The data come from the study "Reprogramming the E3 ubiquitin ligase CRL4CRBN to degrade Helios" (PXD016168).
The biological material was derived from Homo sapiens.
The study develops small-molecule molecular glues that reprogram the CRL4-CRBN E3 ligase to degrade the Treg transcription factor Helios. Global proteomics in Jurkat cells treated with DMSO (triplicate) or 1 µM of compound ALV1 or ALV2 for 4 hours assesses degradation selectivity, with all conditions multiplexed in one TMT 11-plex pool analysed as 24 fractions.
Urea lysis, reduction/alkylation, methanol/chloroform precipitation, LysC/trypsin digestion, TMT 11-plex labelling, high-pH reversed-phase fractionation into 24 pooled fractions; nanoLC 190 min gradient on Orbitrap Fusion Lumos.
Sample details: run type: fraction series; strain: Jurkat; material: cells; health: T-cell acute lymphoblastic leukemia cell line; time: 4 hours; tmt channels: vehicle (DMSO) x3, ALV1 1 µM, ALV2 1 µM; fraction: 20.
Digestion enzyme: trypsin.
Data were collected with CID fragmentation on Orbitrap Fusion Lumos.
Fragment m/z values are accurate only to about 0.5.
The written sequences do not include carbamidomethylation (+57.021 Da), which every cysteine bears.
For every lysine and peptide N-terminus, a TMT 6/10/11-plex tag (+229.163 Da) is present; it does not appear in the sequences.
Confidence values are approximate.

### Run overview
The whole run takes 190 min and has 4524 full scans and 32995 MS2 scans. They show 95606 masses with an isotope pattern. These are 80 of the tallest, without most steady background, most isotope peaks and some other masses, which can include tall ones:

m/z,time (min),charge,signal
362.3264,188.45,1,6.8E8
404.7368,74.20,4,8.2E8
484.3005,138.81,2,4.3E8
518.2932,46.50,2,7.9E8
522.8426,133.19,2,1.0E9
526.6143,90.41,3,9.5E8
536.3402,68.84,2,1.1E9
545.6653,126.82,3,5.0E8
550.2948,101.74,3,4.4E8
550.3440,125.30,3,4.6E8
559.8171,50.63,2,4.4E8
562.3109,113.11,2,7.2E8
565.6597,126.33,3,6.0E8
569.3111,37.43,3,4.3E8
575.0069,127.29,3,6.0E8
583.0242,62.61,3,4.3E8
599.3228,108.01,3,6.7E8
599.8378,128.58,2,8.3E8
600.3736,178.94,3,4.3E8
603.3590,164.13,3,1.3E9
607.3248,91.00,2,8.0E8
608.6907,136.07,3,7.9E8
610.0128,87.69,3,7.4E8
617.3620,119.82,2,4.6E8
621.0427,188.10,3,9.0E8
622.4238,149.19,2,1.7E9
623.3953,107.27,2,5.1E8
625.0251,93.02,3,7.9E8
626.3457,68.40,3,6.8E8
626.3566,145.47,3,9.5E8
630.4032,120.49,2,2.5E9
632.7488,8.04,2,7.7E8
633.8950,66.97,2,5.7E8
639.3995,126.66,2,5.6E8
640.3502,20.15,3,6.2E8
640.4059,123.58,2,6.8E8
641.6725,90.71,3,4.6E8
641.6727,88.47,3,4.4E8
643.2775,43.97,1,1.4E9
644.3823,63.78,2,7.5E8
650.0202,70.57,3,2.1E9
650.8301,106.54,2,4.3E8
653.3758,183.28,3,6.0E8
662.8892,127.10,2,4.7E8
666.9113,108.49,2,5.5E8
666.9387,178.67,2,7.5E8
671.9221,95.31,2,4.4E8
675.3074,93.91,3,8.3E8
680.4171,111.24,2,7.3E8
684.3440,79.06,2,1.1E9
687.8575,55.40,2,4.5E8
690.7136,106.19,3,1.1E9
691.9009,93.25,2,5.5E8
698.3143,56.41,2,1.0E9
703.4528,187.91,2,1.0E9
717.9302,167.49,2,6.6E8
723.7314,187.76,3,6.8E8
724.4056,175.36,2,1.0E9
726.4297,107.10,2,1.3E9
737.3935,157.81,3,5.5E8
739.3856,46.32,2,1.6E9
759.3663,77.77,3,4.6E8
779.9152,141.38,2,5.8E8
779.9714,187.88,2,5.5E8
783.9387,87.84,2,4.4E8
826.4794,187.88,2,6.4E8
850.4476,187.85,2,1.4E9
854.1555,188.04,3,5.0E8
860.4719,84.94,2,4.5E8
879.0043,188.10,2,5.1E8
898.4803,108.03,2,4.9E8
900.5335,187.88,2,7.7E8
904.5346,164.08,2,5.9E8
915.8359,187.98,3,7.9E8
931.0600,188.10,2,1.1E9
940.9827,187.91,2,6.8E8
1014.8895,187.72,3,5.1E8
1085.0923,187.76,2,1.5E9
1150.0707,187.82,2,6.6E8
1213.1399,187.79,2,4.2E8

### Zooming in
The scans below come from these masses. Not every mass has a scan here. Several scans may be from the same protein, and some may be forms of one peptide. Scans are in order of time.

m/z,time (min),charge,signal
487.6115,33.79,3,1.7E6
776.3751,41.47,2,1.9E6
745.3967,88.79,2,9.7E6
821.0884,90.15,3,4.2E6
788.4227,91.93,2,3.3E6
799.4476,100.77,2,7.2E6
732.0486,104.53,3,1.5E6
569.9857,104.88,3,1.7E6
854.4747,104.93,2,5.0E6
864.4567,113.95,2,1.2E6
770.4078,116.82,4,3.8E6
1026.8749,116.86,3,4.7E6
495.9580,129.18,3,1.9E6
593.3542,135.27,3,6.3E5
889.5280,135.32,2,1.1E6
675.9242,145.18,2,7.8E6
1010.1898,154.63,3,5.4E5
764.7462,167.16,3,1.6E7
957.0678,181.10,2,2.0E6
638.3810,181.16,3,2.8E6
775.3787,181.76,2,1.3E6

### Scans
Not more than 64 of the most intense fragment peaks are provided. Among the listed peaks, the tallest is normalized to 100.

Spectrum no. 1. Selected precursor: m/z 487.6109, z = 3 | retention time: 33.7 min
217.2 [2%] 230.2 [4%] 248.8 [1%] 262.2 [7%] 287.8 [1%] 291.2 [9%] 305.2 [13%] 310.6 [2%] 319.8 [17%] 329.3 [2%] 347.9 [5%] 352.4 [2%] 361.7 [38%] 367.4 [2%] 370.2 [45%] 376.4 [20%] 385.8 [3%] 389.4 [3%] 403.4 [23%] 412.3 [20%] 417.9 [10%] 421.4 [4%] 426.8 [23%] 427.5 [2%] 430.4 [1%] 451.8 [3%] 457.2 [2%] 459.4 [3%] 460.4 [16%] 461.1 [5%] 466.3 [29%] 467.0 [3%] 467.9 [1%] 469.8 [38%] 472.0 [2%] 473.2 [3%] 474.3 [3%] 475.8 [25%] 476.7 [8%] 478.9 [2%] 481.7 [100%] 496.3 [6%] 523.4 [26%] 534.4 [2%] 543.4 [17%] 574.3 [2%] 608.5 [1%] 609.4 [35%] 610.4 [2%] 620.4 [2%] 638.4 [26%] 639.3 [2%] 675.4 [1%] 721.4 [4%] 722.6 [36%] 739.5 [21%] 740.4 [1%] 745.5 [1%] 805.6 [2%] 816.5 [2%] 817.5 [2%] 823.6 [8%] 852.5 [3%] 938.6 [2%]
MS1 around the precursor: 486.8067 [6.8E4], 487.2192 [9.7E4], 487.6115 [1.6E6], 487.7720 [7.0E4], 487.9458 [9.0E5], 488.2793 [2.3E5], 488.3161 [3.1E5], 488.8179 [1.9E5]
ID: HEILTDM[Oxidation]K, 99%
Source protein: DNA excision repair protein ERCC-5 (ERCC5, P28715)
Labelled peaks: 262.2 is y2^2+, 305.2 is b3^2+, 319.8 is y3^2+, 361.7 is b4^2+, 367.4 is b1, 370.2 is y4^2+, 376.4 is y1, 403.4 is b5-H2O^2+, 412.3 is b5^2+, 417.9 is y5-H2O^2+, 426.8 is y5^2+, 469.8 is b6^2+, 474.3 is y6-H2O^2+, 481.7 is parent-H2O^3+, 496.3 is b2, 523.4 is y2, 534.4 is b7-H2O^2+, 543.4 is b7^2+, 609.4 is b3, 610.4 is b3 13C, 638.4 is y3, 639.3 is y3 13C, 721.4 is y4-H2O, 722.6 is b4, 739.5 is y4, 740.4 is y4 13C, 823.6 is b5, 852.5 is y5, 938.6 is b6

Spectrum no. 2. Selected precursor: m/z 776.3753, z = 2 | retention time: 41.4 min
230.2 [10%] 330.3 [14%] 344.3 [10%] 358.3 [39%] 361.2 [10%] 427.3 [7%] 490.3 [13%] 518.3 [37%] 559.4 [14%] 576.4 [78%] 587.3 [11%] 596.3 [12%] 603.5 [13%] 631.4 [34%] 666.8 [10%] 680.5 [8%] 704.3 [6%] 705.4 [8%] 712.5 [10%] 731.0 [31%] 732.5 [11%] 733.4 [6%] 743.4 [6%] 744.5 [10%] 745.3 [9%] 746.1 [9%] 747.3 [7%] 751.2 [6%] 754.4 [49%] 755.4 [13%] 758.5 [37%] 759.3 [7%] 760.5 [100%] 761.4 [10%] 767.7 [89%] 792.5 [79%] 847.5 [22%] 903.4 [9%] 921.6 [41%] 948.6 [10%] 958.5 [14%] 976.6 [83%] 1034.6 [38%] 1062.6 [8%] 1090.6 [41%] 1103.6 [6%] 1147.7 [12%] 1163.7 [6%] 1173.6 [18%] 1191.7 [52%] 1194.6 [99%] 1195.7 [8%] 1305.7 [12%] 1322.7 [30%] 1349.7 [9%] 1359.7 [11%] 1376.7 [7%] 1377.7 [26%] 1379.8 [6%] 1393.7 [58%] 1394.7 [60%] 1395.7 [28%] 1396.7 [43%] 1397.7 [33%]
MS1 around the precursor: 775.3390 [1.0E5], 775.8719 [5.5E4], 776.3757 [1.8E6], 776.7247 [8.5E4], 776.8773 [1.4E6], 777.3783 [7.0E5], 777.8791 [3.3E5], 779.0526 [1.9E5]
ID: QCIESENTWR, 99%
Source protein: E3 ubiquitin-protein ligase HECTD1 (HECTD1, Q9ULT8)
Labelled peaks: 330.3 is a1, 344.3 is y2-NH3 or y5-H2O^2+, 358.3 is b1, 361.2 is y2, 490.3 is a2, 518.3 is b2, 559.4 is y4-NH3, 576.4 is y4, 603.5 is a3, 631.4 is b3, 705.4 is y5, 732.5 is a4, 743.4 is b4-NH3, 760.5 is b4, 761.4 is b4 13C, 767.7 is parent-H2O^2+, 792.5 is y6, 847.5 is b5, 903.4 is y7-H2O, 921.6 is y7, 948.6 is a6, 958.5 is b6-H2O, 976.6 is b6, 1034.6 is y8, 1062.6 is a7, 1090.6 is b7, 1163.7 is a8, 1173.6 is b8-H2O, 1191.7 is b8, 1194.6 is y9, 1195.7 is y9 13C, 1349.7 is a9, 1359.7 is b9-H2O, 1377.7 is b9

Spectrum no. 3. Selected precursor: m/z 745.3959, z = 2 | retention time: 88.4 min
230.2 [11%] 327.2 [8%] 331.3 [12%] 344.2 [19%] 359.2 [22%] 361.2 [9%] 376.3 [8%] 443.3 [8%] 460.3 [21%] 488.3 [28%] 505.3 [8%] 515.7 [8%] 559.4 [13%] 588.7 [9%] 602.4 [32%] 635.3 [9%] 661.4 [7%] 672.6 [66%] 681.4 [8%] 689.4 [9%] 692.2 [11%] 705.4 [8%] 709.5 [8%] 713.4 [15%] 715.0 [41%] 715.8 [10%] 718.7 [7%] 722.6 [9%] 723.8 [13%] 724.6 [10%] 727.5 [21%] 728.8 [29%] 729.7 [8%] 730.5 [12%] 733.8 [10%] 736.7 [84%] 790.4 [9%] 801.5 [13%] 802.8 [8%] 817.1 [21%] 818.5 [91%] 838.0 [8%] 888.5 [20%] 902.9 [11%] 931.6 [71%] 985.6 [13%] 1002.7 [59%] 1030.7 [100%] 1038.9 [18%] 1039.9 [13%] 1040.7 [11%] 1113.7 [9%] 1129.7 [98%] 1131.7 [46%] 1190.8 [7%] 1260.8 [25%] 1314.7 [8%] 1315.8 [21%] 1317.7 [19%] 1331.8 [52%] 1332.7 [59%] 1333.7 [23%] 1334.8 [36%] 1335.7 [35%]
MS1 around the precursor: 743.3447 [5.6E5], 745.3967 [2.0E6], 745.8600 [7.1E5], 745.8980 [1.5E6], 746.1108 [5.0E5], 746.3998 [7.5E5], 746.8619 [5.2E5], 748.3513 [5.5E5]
ID: EENSEIVVWR, 99%
Source protein: Sulfhydryl oxidase 2 (QSOX2, Q6ZRP7)
Labelled peaks: 331.3 is a1, 344.2 is y2-NH3, 359.2 is b1, 361.2 is y2, 443.3 is y3-NH3, 460.3 is a2 or y3, 488.3 is b2, 559.4 is y4, 602.4 is b3, 661.4 is a4, 672.6 is y5, 689.4 is b4, 736.7 is parent-H2O^2+, 790.4 is a5, 801.5 is y6, 818.5 is b5, 888.5 is y7, 931.6 is b6, 985.6 is y8-NH3, 1002.7 is y8, 1030.7 is b7, 1113.7 is y9-H2O, 1129.7 is b8, 1131.7 is y9, 1315.8 is b9

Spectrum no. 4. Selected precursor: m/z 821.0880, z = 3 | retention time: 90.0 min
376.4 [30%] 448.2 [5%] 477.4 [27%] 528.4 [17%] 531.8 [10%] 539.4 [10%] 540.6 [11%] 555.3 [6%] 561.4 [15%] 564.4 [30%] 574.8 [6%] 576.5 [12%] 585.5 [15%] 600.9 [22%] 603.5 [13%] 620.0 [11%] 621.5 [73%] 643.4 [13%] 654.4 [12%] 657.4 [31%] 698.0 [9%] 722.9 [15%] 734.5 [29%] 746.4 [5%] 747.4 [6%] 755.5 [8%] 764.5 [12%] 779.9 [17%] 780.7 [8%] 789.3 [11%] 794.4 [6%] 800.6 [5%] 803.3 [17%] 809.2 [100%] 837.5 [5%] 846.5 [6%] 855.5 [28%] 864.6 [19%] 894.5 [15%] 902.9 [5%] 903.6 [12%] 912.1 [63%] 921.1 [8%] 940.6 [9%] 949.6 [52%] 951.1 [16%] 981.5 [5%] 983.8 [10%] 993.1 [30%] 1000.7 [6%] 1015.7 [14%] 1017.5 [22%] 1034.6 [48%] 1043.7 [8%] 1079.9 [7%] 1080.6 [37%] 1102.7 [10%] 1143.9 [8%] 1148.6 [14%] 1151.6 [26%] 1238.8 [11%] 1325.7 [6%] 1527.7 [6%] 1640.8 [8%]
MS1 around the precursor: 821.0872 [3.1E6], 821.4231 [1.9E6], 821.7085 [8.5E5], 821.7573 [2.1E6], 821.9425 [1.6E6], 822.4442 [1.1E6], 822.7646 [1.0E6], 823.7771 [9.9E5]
ID: GSSSSVCSVASSSDISLGSTK, 99%
Source protein: E3 ubiquitin-protein ligase HECTD1 (HECTD1, Q9ULT8)
Labelled peaks: 376.4 is y1, 477.4 is y2, 564.4 is y3, 576.5 is b10^2+, 603.5 is y4-H2O or y10-H2O^2+, 620.0 is b11^2+, 621.5 is y4, 654.4 is b12-H2O^2+, 698.0 is b13-H2O^2+, 734.5 is y5, 755.5 is b14-H2O^2+, 764.5 is b14^2+, 855.5 is b16-H2O^2+ or y15-H2O^2+, 864.6 is b16^2+ or y15^2+, 894.5 is b7, 912.1 is b17-H2O^2+, 921.1 is b17^2+, 940.6 is b18-H2O^2+, 949.6 is b18^2+, 981.5 is b8, 993.1 is b19^2+, 1034.6 is b20-H2O^2+, 1043.7 is b20^2+, 1080.6 is b9, 1151.6 is b10, 1238.8 is b11, 1325.7 is b12, 1527.7 is b14, 1640.8 is b15

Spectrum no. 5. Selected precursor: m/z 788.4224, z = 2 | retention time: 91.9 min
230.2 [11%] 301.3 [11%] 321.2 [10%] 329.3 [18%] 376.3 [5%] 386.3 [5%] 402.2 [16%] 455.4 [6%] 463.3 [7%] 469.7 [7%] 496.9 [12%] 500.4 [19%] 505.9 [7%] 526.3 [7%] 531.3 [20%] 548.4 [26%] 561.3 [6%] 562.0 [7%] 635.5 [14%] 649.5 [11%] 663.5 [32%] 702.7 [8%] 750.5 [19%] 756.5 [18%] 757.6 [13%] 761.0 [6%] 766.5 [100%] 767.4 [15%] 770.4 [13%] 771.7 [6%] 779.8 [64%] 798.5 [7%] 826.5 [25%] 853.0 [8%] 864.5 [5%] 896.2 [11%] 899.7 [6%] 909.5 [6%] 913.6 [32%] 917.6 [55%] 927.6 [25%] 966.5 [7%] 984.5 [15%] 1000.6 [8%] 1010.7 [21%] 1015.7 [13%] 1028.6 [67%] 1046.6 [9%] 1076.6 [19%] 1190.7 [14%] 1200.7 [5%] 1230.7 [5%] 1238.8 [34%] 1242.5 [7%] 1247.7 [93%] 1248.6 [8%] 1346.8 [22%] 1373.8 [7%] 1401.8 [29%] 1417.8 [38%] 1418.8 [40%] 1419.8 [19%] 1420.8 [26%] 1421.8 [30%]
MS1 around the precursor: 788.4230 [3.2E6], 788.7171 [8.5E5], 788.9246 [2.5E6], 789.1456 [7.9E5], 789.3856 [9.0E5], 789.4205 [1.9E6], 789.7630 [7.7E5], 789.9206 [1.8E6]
ID: VGNYYTTPIYR, 99%
Source protein: Probable splicing factor YJU2B (YJU2B, P13994)
Labelled peaks: 301.3 is a1, 321.2 is y2-NH3, 329.3 is b1, 386.3 is b2, 500.4 is b3, 531.3 is y4-NH3, 548.4 is y4, 635.5 is a4, 649.5 is y5, 663.5 is b4, 750.5 is y6, 779.8 is parent-H2O^2+, 798.5 is a5, 826.5 is b5, 909.5 is b6-H2O, 913.6 is y7, 927.6 is b6, 1000.6 is a7, 1010.7 is b7-H2O, 1028.6 is b7, 1076.6 is y8, 1190.7 is y9, 1230.7 is y10-NH3, 1238.8 is b9, 1247.7 is y10, 1248.6 is y10 13C, 1373.8 is a10, 1401.8 is b10

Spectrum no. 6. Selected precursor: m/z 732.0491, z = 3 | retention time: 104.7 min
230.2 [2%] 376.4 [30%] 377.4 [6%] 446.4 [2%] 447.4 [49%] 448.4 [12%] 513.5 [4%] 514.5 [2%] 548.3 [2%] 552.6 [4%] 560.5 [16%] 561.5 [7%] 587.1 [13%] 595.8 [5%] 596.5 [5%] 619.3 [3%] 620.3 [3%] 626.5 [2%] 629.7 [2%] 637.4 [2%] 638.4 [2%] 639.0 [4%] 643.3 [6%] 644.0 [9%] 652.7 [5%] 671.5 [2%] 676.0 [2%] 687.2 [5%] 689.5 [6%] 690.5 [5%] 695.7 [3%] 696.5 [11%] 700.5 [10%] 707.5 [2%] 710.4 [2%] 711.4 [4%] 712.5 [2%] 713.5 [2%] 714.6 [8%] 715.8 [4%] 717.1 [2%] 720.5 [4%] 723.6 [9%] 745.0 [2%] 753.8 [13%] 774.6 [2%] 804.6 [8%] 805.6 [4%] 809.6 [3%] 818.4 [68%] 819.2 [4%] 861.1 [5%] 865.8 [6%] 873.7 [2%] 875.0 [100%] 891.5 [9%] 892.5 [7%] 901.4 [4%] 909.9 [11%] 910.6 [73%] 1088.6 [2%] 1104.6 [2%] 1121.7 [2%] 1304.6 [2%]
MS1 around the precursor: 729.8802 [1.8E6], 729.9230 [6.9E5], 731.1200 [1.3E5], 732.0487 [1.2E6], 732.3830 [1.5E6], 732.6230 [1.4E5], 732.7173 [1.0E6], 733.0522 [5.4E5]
ID: HLEESYDSLSDELAK, 99%
Source protein: Kinesin heavy chain isoform 5A (KIF5A, Q12840)
Labelled peaks: 376.4 is y1, 377.4 is y1 13C, 447.4 is y2, 448.4 is y2 13C, 552.6 is b7^2+, 560.5 is y3, 561.5 is y3 13C, 587.1 is b8-H2O^2+, 643.3 is b9-H2O^2+, 689.5 is y4, 753.8 is b11^2+, 804.6 is y5, 805.6 is y5 13C, 891.5 is y6, 909.9 is b14^2+

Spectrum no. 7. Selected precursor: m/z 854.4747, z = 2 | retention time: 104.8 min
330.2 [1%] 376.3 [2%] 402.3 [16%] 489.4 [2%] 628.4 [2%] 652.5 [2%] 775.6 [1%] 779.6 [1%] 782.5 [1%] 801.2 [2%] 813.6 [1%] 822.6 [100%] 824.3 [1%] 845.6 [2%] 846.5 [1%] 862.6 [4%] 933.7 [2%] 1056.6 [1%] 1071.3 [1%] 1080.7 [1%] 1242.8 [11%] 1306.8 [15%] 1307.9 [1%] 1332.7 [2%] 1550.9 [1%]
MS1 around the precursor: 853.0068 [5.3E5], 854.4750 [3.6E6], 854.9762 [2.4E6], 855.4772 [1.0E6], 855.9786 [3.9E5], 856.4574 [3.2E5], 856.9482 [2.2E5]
ID: GDPEM[Oxidation]APIYLK, 99%
Source protein: E3 ubiquitin-protein ligase HECTD1 (HECTD1, Q9ULT8)
Labelled peaks: 376.3 is y1, 402.3 is b2, 489.4 is y2, 628.4 is b4, 652.5 is y3, 862.6 is y5, 1056.6 is b8, 1306.8 is y9, 1307.9 is y9 13C, 1332.7 is b10

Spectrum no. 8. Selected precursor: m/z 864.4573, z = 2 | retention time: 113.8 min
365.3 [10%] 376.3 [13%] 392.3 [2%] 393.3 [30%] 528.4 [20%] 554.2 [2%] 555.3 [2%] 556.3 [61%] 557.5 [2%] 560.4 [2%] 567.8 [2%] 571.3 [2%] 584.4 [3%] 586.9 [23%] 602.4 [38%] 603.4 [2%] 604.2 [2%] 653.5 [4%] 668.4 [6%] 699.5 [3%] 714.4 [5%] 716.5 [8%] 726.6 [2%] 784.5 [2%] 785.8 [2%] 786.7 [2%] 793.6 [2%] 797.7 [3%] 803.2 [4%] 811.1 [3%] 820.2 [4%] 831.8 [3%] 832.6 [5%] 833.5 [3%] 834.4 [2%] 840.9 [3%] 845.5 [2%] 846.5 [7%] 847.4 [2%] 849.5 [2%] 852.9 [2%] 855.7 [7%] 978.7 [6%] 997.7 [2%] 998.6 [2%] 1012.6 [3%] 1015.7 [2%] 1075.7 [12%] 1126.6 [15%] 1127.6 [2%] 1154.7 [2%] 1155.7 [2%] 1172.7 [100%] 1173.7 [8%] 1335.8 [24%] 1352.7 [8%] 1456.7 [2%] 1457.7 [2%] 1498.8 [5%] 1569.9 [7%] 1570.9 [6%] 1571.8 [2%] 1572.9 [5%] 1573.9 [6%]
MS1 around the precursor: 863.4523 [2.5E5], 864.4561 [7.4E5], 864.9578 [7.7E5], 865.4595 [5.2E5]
ID: YYPPDFNPEK, 99%
Source protein: Probable splicing factor YJU2B (YJU2B, P13994)
Labelled peaks: 365.3 is a1, 376.3 is y1, 393.3 is b1, 528.4 is a2, 556.3 is b2, 557.5 is b2 13C, 584.4 is y3-H2O, 586.9 is y8^2+, 602.4 is y3, 603.4 is y3 13C, 653.5 is b3, 668.4 is y9^2+, 699.5 is y4-NH3, 716.5 is y4, 845.5 is y5-H2O, 846.5 is y5-NH3, 855.7 is parent-H2O^2+, 978.7 is y6, 1012.6 is b6, 1075.7 is y7, 1126.6 is b7, 1127.6 is b7 13C, 1154.7 is y8-H2O, 1172.7 is y8, 1173.7 is y8 13C, 1335.8 is y9, 1352.7 is b9

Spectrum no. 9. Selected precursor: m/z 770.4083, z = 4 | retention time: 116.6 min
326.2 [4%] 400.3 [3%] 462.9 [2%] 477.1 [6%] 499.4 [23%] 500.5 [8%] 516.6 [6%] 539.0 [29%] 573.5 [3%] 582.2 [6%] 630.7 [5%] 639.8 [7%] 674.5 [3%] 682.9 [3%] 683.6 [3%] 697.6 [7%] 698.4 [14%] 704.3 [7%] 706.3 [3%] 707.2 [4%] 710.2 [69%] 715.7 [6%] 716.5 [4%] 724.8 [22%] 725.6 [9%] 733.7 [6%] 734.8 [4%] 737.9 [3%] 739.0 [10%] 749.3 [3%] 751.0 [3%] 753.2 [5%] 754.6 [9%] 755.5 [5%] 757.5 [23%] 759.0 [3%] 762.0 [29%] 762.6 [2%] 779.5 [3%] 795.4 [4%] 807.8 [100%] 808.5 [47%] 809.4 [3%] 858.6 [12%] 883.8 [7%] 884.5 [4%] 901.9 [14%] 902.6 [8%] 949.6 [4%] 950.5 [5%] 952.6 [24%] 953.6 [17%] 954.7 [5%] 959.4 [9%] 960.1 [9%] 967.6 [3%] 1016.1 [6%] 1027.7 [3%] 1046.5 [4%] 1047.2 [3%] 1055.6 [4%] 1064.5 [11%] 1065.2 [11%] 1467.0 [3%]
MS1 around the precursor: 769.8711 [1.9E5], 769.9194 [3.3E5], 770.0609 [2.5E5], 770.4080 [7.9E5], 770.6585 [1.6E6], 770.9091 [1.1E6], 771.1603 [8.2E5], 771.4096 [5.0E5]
ID: VAVPTGPTPLDSTPPGGAPHPLTGQEEAR, 90%
Source protein: Isoform 3 of Ubiquitin carboxyl-terminal hydrolase 19 (USP19, O94966-3) (or a close relative)
Labelled peaks: 400.3 is b2, 499.4 is b3, 500.5 is b3 13C, 539.0 is y16^3+, 697.6 is b5, 754.6 is b6, 755.5 is b6 13C, 759.0 is y15^2+, 807.8 is y16^2+, 901.9 is y18^2+, 952.6 is b8, 953.6 is b8 13C, 959.4 is y19^2+, 1064.5 is y21^2+

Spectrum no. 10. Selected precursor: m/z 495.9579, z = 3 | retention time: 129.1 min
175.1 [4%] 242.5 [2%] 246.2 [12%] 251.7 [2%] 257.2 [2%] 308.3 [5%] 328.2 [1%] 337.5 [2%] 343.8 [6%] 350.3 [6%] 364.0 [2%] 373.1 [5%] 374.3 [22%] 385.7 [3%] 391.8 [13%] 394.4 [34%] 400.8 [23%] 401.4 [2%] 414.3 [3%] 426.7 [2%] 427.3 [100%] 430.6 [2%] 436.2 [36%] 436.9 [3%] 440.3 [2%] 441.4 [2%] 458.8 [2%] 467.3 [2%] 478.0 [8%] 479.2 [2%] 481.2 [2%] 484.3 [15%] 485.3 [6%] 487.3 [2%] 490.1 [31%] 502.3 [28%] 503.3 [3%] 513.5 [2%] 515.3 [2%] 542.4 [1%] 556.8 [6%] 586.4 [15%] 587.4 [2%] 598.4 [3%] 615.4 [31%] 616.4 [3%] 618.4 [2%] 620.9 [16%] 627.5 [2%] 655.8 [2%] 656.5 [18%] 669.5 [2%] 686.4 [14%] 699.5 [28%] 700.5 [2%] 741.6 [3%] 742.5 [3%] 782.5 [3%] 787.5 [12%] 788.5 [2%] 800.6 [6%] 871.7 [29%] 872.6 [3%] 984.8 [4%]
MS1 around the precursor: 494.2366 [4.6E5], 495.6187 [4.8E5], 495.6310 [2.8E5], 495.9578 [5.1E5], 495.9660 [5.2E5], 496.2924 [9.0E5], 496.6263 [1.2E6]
ID: LGDAITALQQAR, 99%
Source protein: Tetratricopeptide repeat protein 21B (TTC21B, Q7Z4L5)
Labelled peaks: 175.1 is y1, 246.2 is y2, 308.3 is y5^2+, 343.8 is y6^2+, 374.3 is y3, 391.8 is b6-H2O^2+, 394.4 is y7^2+, 400.8 is b6^2+, 427.3 is b7-H2O^2+, 436.2 is b7^2+, 484.3 is y4-H2O, 487.3 is a3, 490.1 is parent-H2O^3+, 502.3 is y4, 503.3 is y4 13C, 515.3 is b3, 556.8 is b9^2+, 586.4 is b4, 587.4 is b4 13C, 598.4 is y5-NH3, 615.4 is y5, 616.4 is y5 13C, 620.9 is b10^2+, 656.5 is b11^2+, 686.4 is y6, 699.5 is b5, 700.5 is b5 13C, 782.5 is b6-H2O, 787.5 is y7, 788.5 is y7 13C, 800.6 is b6, 871.7 is b7, 872.6 is b7 13C, 984.8 is b8

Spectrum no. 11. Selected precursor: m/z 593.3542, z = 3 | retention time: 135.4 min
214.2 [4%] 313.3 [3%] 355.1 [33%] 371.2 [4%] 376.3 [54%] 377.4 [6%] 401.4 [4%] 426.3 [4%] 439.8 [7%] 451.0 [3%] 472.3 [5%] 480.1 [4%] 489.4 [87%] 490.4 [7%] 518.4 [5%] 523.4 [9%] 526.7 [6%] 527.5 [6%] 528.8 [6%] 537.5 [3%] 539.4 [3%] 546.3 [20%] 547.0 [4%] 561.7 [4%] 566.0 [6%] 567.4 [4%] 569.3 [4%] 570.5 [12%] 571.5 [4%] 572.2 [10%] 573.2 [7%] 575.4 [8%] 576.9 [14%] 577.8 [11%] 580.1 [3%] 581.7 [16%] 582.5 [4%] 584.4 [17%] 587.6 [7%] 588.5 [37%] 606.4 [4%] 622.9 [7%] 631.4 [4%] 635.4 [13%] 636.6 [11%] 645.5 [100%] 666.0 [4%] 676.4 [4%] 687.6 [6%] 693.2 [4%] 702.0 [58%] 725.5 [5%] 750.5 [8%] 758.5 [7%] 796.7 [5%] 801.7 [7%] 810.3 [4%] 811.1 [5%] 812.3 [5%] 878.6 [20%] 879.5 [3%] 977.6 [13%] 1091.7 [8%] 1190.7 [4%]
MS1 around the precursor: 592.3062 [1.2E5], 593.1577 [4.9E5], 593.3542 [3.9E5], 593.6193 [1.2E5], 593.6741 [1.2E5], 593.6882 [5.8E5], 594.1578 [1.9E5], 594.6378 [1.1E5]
ID: EIYN[Deamidated]QVNVVLK, 90%; else EIYNQ[Deamidated]VNVVLK, 5%
Same sequence; the site is what is uncertain.
Source protein: CYFIP-related Rac1 interactor B (CYRIB, Q9NUQ9)
Labelled peaks (first sequence): 376.3 is y1, 377.4 is y1 13C, 401.4 is y5^2+, 439.8 is b5^2+, 451.0 is y6^2+, 472.3 is b2, 489.4 is y2 or b6^2+, 546.3 is b7^2+, 570.5 is y3-H2O, 572.2 is y8^2+, 588.5 is y3, 635.4 is b3, 636.6 is b9-H2O^2+, 645.5 is b9^2+, 687.6 is y4, 702.0 is b10^2+, 750.5 is b4, 801.7 is y5, 878.6 is b5, 879.5 is b5 13C, 977.6 is b6, 1091.7 is b7, 1190.7 is b8

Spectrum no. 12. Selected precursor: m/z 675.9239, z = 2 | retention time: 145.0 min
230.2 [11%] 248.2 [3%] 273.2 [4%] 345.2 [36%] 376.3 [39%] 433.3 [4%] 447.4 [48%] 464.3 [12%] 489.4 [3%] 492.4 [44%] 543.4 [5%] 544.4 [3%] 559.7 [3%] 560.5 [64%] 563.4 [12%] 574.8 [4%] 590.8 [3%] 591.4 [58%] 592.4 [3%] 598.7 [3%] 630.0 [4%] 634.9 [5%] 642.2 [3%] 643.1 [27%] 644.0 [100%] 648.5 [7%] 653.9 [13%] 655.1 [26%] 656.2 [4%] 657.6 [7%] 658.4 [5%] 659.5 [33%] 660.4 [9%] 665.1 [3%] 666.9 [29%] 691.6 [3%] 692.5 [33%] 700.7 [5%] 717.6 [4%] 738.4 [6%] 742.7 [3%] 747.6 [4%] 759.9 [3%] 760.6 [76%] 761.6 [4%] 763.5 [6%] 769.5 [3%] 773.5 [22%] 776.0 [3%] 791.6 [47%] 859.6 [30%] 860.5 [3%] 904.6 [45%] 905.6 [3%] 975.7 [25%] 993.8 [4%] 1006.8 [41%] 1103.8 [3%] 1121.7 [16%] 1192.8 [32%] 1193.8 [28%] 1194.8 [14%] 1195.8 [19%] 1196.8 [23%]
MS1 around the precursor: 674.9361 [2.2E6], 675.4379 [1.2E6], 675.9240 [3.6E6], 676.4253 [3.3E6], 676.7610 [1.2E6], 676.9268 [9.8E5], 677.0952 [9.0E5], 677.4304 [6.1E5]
ID: DFVTVLAK, 99%
Source protein: Sulfhydryl oxidase 2 (QSOX2, Q6ZRP7)
Labelled peaks: 345.2 is b1, 376.3 is y1, 447.4 is y2, 464.3 is a2, 492.4 is b2, 543.4 is y3-NH3, 560.5 is y3, 563.4 is a3, 591.4 is b3, 592.4 is b3 13C, 659.5 is y4, 660.4 is y4 13C, 666.9 is parent-H2O^2+, 692.5 is b4, 742.7 is y5-H2O, 760.6 is y5, 761.6 is y5 13C, 763.5 is a5, 773.5 is b5-H2O, 791.6 is b5, 859.6 is y6, 860.5 is y6 13C, 904.6 is b6, 905.6 is b6 13C, 975.7 is b7, 1006.8 is y7

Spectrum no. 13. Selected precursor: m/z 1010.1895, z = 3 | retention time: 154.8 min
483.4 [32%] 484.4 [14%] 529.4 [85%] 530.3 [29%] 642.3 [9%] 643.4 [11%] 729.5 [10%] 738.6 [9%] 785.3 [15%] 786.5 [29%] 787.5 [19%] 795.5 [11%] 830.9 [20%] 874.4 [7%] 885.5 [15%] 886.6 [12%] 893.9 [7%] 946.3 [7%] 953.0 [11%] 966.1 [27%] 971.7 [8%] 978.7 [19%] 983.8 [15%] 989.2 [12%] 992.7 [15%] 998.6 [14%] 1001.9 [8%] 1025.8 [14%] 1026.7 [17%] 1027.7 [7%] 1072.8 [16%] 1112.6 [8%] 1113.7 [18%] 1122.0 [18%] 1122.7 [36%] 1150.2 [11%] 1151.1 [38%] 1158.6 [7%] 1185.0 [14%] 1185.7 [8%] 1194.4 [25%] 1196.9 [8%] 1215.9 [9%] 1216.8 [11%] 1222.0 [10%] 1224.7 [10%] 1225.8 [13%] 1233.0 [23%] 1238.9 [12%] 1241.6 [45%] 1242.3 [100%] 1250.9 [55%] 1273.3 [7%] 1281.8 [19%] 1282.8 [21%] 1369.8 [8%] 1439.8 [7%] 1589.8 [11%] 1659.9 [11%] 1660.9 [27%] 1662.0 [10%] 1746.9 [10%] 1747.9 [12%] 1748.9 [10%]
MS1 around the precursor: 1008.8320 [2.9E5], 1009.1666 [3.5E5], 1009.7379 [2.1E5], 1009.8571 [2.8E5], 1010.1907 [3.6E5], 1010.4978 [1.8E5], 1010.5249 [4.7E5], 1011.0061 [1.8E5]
ID: GPVPSTSGISSEM[Oxidation]LASGPIEVGSLPAGER via the M+1 peak, 90%
Source protein: Isoform 3 of Ubiquitin carboxyl-terminal hydrolase 19 (USP19, O94966-3) (or a close relative)
Labelled peaks: 483.4 is b3, 484.4 is b3 13C, 529.4 is y5, 530.3 is y5 13C, 642.3 is y6, 729.5 is y7, 738.6 is b13^2+, 786.5 is y8, 874.4 is b16^2+, 885.5 is y9, 998.6 is b19-H2O^2+, 1025.8 is b9, 1112.6 is b10 or b21-H2O^2+, 1150.2 is b22^2+, 1224.7 is y12, 1273.3 is y26^2+, 1281.8 is y13, 1439.8 is y15, 1659.9 is b15, 1746.9 is b16, 1747.9 is b16 13C

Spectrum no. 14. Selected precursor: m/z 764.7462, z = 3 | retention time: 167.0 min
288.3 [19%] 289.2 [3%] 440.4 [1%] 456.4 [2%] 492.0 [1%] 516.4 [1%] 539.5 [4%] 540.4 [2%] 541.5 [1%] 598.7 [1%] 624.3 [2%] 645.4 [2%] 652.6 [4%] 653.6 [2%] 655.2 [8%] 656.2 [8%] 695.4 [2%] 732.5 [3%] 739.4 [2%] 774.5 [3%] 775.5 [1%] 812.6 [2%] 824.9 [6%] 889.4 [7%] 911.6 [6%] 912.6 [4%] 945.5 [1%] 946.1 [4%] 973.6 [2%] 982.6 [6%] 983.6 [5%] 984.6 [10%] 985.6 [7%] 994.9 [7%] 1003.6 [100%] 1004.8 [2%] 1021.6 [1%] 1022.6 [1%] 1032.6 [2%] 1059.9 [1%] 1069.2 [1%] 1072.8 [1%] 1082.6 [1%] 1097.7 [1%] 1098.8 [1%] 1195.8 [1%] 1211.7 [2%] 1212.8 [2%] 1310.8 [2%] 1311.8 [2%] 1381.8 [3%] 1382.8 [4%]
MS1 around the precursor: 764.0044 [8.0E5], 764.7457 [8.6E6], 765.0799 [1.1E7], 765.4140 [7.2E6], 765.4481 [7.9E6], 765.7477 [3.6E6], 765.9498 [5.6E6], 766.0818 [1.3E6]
ID: PLVLCGDLNVAHEEIDLR, 99%
Source protein: DNA repair nuclease/redox regulator APEX1 (APEX1, P27695)
Labelled peaks: 288.3 is y2, 440.4 is b2, 456.4 is y7^2+, 539.5 is b3, 540.4 is b3 13C, 645.4 is y5, 652.6 is b4, 653.6 is b4 13C, 655.2 is y11^2+, 656.2 is b10^2+ or y17^3+, 774.5 is y6, 775.5 is y6 13C, 812.6 is b5, 911.6 is y7, 912.6 is y7 13C, 982.6 is y8, 984.6 is b7, 985.6 is b7 13C, 1097.7 is b8, 1211.7 is b9, 1310.8 is b10, 1381.8 is b11

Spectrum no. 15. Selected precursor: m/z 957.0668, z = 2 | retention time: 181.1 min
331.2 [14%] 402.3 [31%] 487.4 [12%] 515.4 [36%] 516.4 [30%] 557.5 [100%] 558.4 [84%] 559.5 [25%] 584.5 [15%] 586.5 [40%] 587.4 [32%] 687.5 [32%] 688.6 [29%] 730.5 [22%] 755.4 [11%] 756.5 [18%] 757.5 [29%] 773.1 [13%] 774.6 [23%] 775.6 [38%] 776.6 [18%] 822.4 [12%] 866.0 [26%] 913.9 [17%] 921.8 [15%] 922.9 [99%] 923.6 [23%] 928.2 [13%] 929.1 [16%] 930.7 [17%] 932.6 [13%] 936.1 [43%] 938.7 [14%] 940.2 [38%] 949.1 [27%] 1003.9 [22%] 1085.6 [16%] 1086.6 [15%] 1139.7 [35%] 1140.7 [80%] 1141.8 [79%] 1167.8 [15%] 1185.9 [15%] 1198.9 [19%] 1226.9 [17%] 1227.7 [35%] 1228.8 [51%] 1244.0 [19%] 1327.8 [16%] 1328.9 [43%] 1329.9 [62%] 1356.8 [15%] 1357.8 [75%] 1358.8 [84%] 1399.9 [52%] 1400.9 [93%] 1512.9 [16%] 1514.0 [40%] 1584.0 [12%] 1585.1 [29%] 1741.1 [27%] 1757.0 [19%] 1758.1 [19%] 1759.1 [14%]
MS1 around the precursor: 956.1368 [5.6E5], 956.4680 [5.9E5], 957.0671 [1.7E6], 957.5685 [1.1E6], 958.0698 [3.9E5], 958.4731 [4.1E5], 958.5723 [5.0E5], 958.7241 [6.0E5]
ID: TALATSPITVGDLGIVR, 99%
Source protein: Probable splicing factor YJU2B (YJU2B, P13994)
Labelled peaks: 331.2 is b1, 402.3 is b2, 487.4 is a3, 515.4 is b3, 557.5 is y5, 586.5 is b4, 687.5 is b5, 756.5 is b6-H2O, 757.5 is b6-NH3, 774.6 is b6, 1085.6 is b9, 1139.7 is y11, 1226.9 is y12, 1327.8 is y13, 1356.8 is b12

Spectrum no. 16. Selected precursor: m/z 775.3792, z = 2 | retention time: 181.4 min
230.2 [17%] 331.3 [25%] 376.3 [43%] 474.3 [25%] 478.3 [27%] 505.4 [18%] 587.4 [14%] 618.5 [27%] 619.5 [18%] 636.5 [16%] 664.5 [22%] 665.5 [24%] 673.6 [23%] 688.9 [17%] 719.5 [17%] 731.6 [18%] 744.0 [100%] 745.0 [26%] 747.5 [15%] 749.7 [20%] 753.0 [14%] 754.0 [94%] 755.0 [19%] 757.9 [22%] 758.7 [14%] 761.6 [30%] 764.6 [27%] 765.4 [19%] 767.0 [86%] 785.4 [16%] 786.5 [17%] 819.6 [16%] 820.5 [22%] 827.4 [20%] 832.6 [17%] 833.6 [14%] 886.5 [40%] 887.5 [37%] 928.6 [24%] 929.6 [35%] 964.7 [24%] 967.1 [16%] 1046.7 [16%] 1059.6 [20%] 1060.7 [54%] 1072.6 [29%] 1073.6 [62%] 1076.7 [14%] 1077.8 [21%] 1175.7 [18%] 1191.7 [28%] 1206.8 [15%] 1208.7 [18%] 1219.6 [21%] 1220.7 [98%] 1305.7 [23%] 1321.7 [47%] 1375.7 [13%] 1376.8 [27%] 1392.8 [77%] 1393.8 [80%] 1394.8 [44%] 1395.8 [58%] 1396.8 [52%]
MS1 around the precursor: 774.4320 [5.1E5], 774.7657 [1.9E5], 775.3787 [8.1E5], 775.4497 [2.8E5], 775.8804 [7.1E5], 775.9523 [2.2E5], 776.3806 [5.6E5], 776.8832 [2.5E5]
ID: TFWTYMMNAR, 99%
Source protein: DNA repair nuclease/redox regulator APEX1 (APEX1, P27695)
Labelled peaks: 331.3 is b1, 474.3 is y4-NH3, 478.3 is b2, 636.5 is a3, 664.5 is b3, 747.5 is b4-H2O, 785.4 is y6, 886.5 is y7, 928.6 is b5, 1059.6 is b6, 1072.6 is y8, 1219.6 is y9, 1375.7 is b9

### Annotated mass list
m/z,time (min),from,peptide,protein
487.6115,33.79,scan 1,HEILTDM[Oxidation]K,ERCC5
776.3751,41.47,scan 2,QCIESENTWR,HECTD1
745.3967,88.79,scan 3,EENSEIVVWR,QSOX2
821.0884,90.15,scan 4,GSSSSVCSVASSSDISLGSTK,HECTD1
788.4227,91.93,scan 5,VGNYYTTPIYR,YJU2B
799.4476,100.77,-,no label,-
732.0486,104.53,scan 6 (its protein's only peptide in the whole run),HLEESYDSLSDELAK,KIF5A (rests on one peptide)
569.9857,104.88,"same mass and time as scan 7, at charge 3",GDPEM[Oxidation]APIYLK,HECTD1
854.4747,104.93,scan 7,GDPEM[Oxidation]APIYLK,HECTD1
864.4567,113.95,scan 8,YYPPDFNPEK,YJU2B
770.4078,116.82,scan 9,VAVPTGPTPLDSTPPGGAPHPLTGQEEAR,USP19 (or a close relative)
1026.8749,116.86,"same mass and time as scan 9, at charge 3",VAVPTGPTPLDSTPPGGAPHPLTGQEEAR,USP19 (or a close relative)
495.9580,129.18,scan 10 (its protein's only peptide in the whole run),LGDAITALQQAR,TTC21B (rests on one peptide)
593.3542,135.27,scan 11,EIYN[Deamidated]QVNVVLK (site uncertain),CYRIB
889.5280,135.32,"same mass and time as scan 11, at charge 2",EIYN[Deamidated]QVNVVLK (site uncertain),CYRIB
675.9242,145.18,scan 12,DFVTVLAK,QSOX2
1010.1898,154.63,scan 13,GPVPSTSGISSEM[Oxidation]LASGPIEVGSLPAGER via the M+1 peak,USP19 (or a close relative)
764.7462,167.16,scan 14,PLVLCGDLNVAHEEIDLR,APEX1
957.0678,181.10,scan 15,TALATSPITVGDLGIVR,YJU2B
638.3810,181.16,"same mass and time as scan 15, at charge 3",TALATSPITVGDLGIVR,YJU2B
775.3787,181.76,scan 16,TFWTYMMNAR,APEX1

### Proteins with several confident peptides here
- Scans 2, 4 and 7: 3 peptides of E3 ubiquitin-protein ligase HECTD1 (HECTD1, Q9ULT8). These scans cover residues 512-522, 877-886 and 1383-1403 of its 2610 residues.
- Scans 3 and 12: 2 peptides of Sulfhydryl oxidase 2 (QSOX2, Q6ZRP7). These scans cover residues 306-315 and 355-362 of its 698 residues.
- Scans 5, 8 and 15: 3 peptides of Probable splicing factor YJU2B (YJU2B, P13994). These scans cover residues 10-19, 76-86 and 281-297 of its 396 residues.
- Scans 9 and 13: 2 peptides of Isoform 3 of Ubiquitin carboxyl-terminal hydrolase 19 (USP19, O94966-3). These scans cover residues 395-423 and 936-964 of its 1281 residues. Each could also come from a close relative.
- Scans 14 and 16: 2 peptides of DNA repair nuclease/redox regulator APEX1 (APEX1, P27695). These scans cover residues 204-221 and 265-274 of its 318 residues.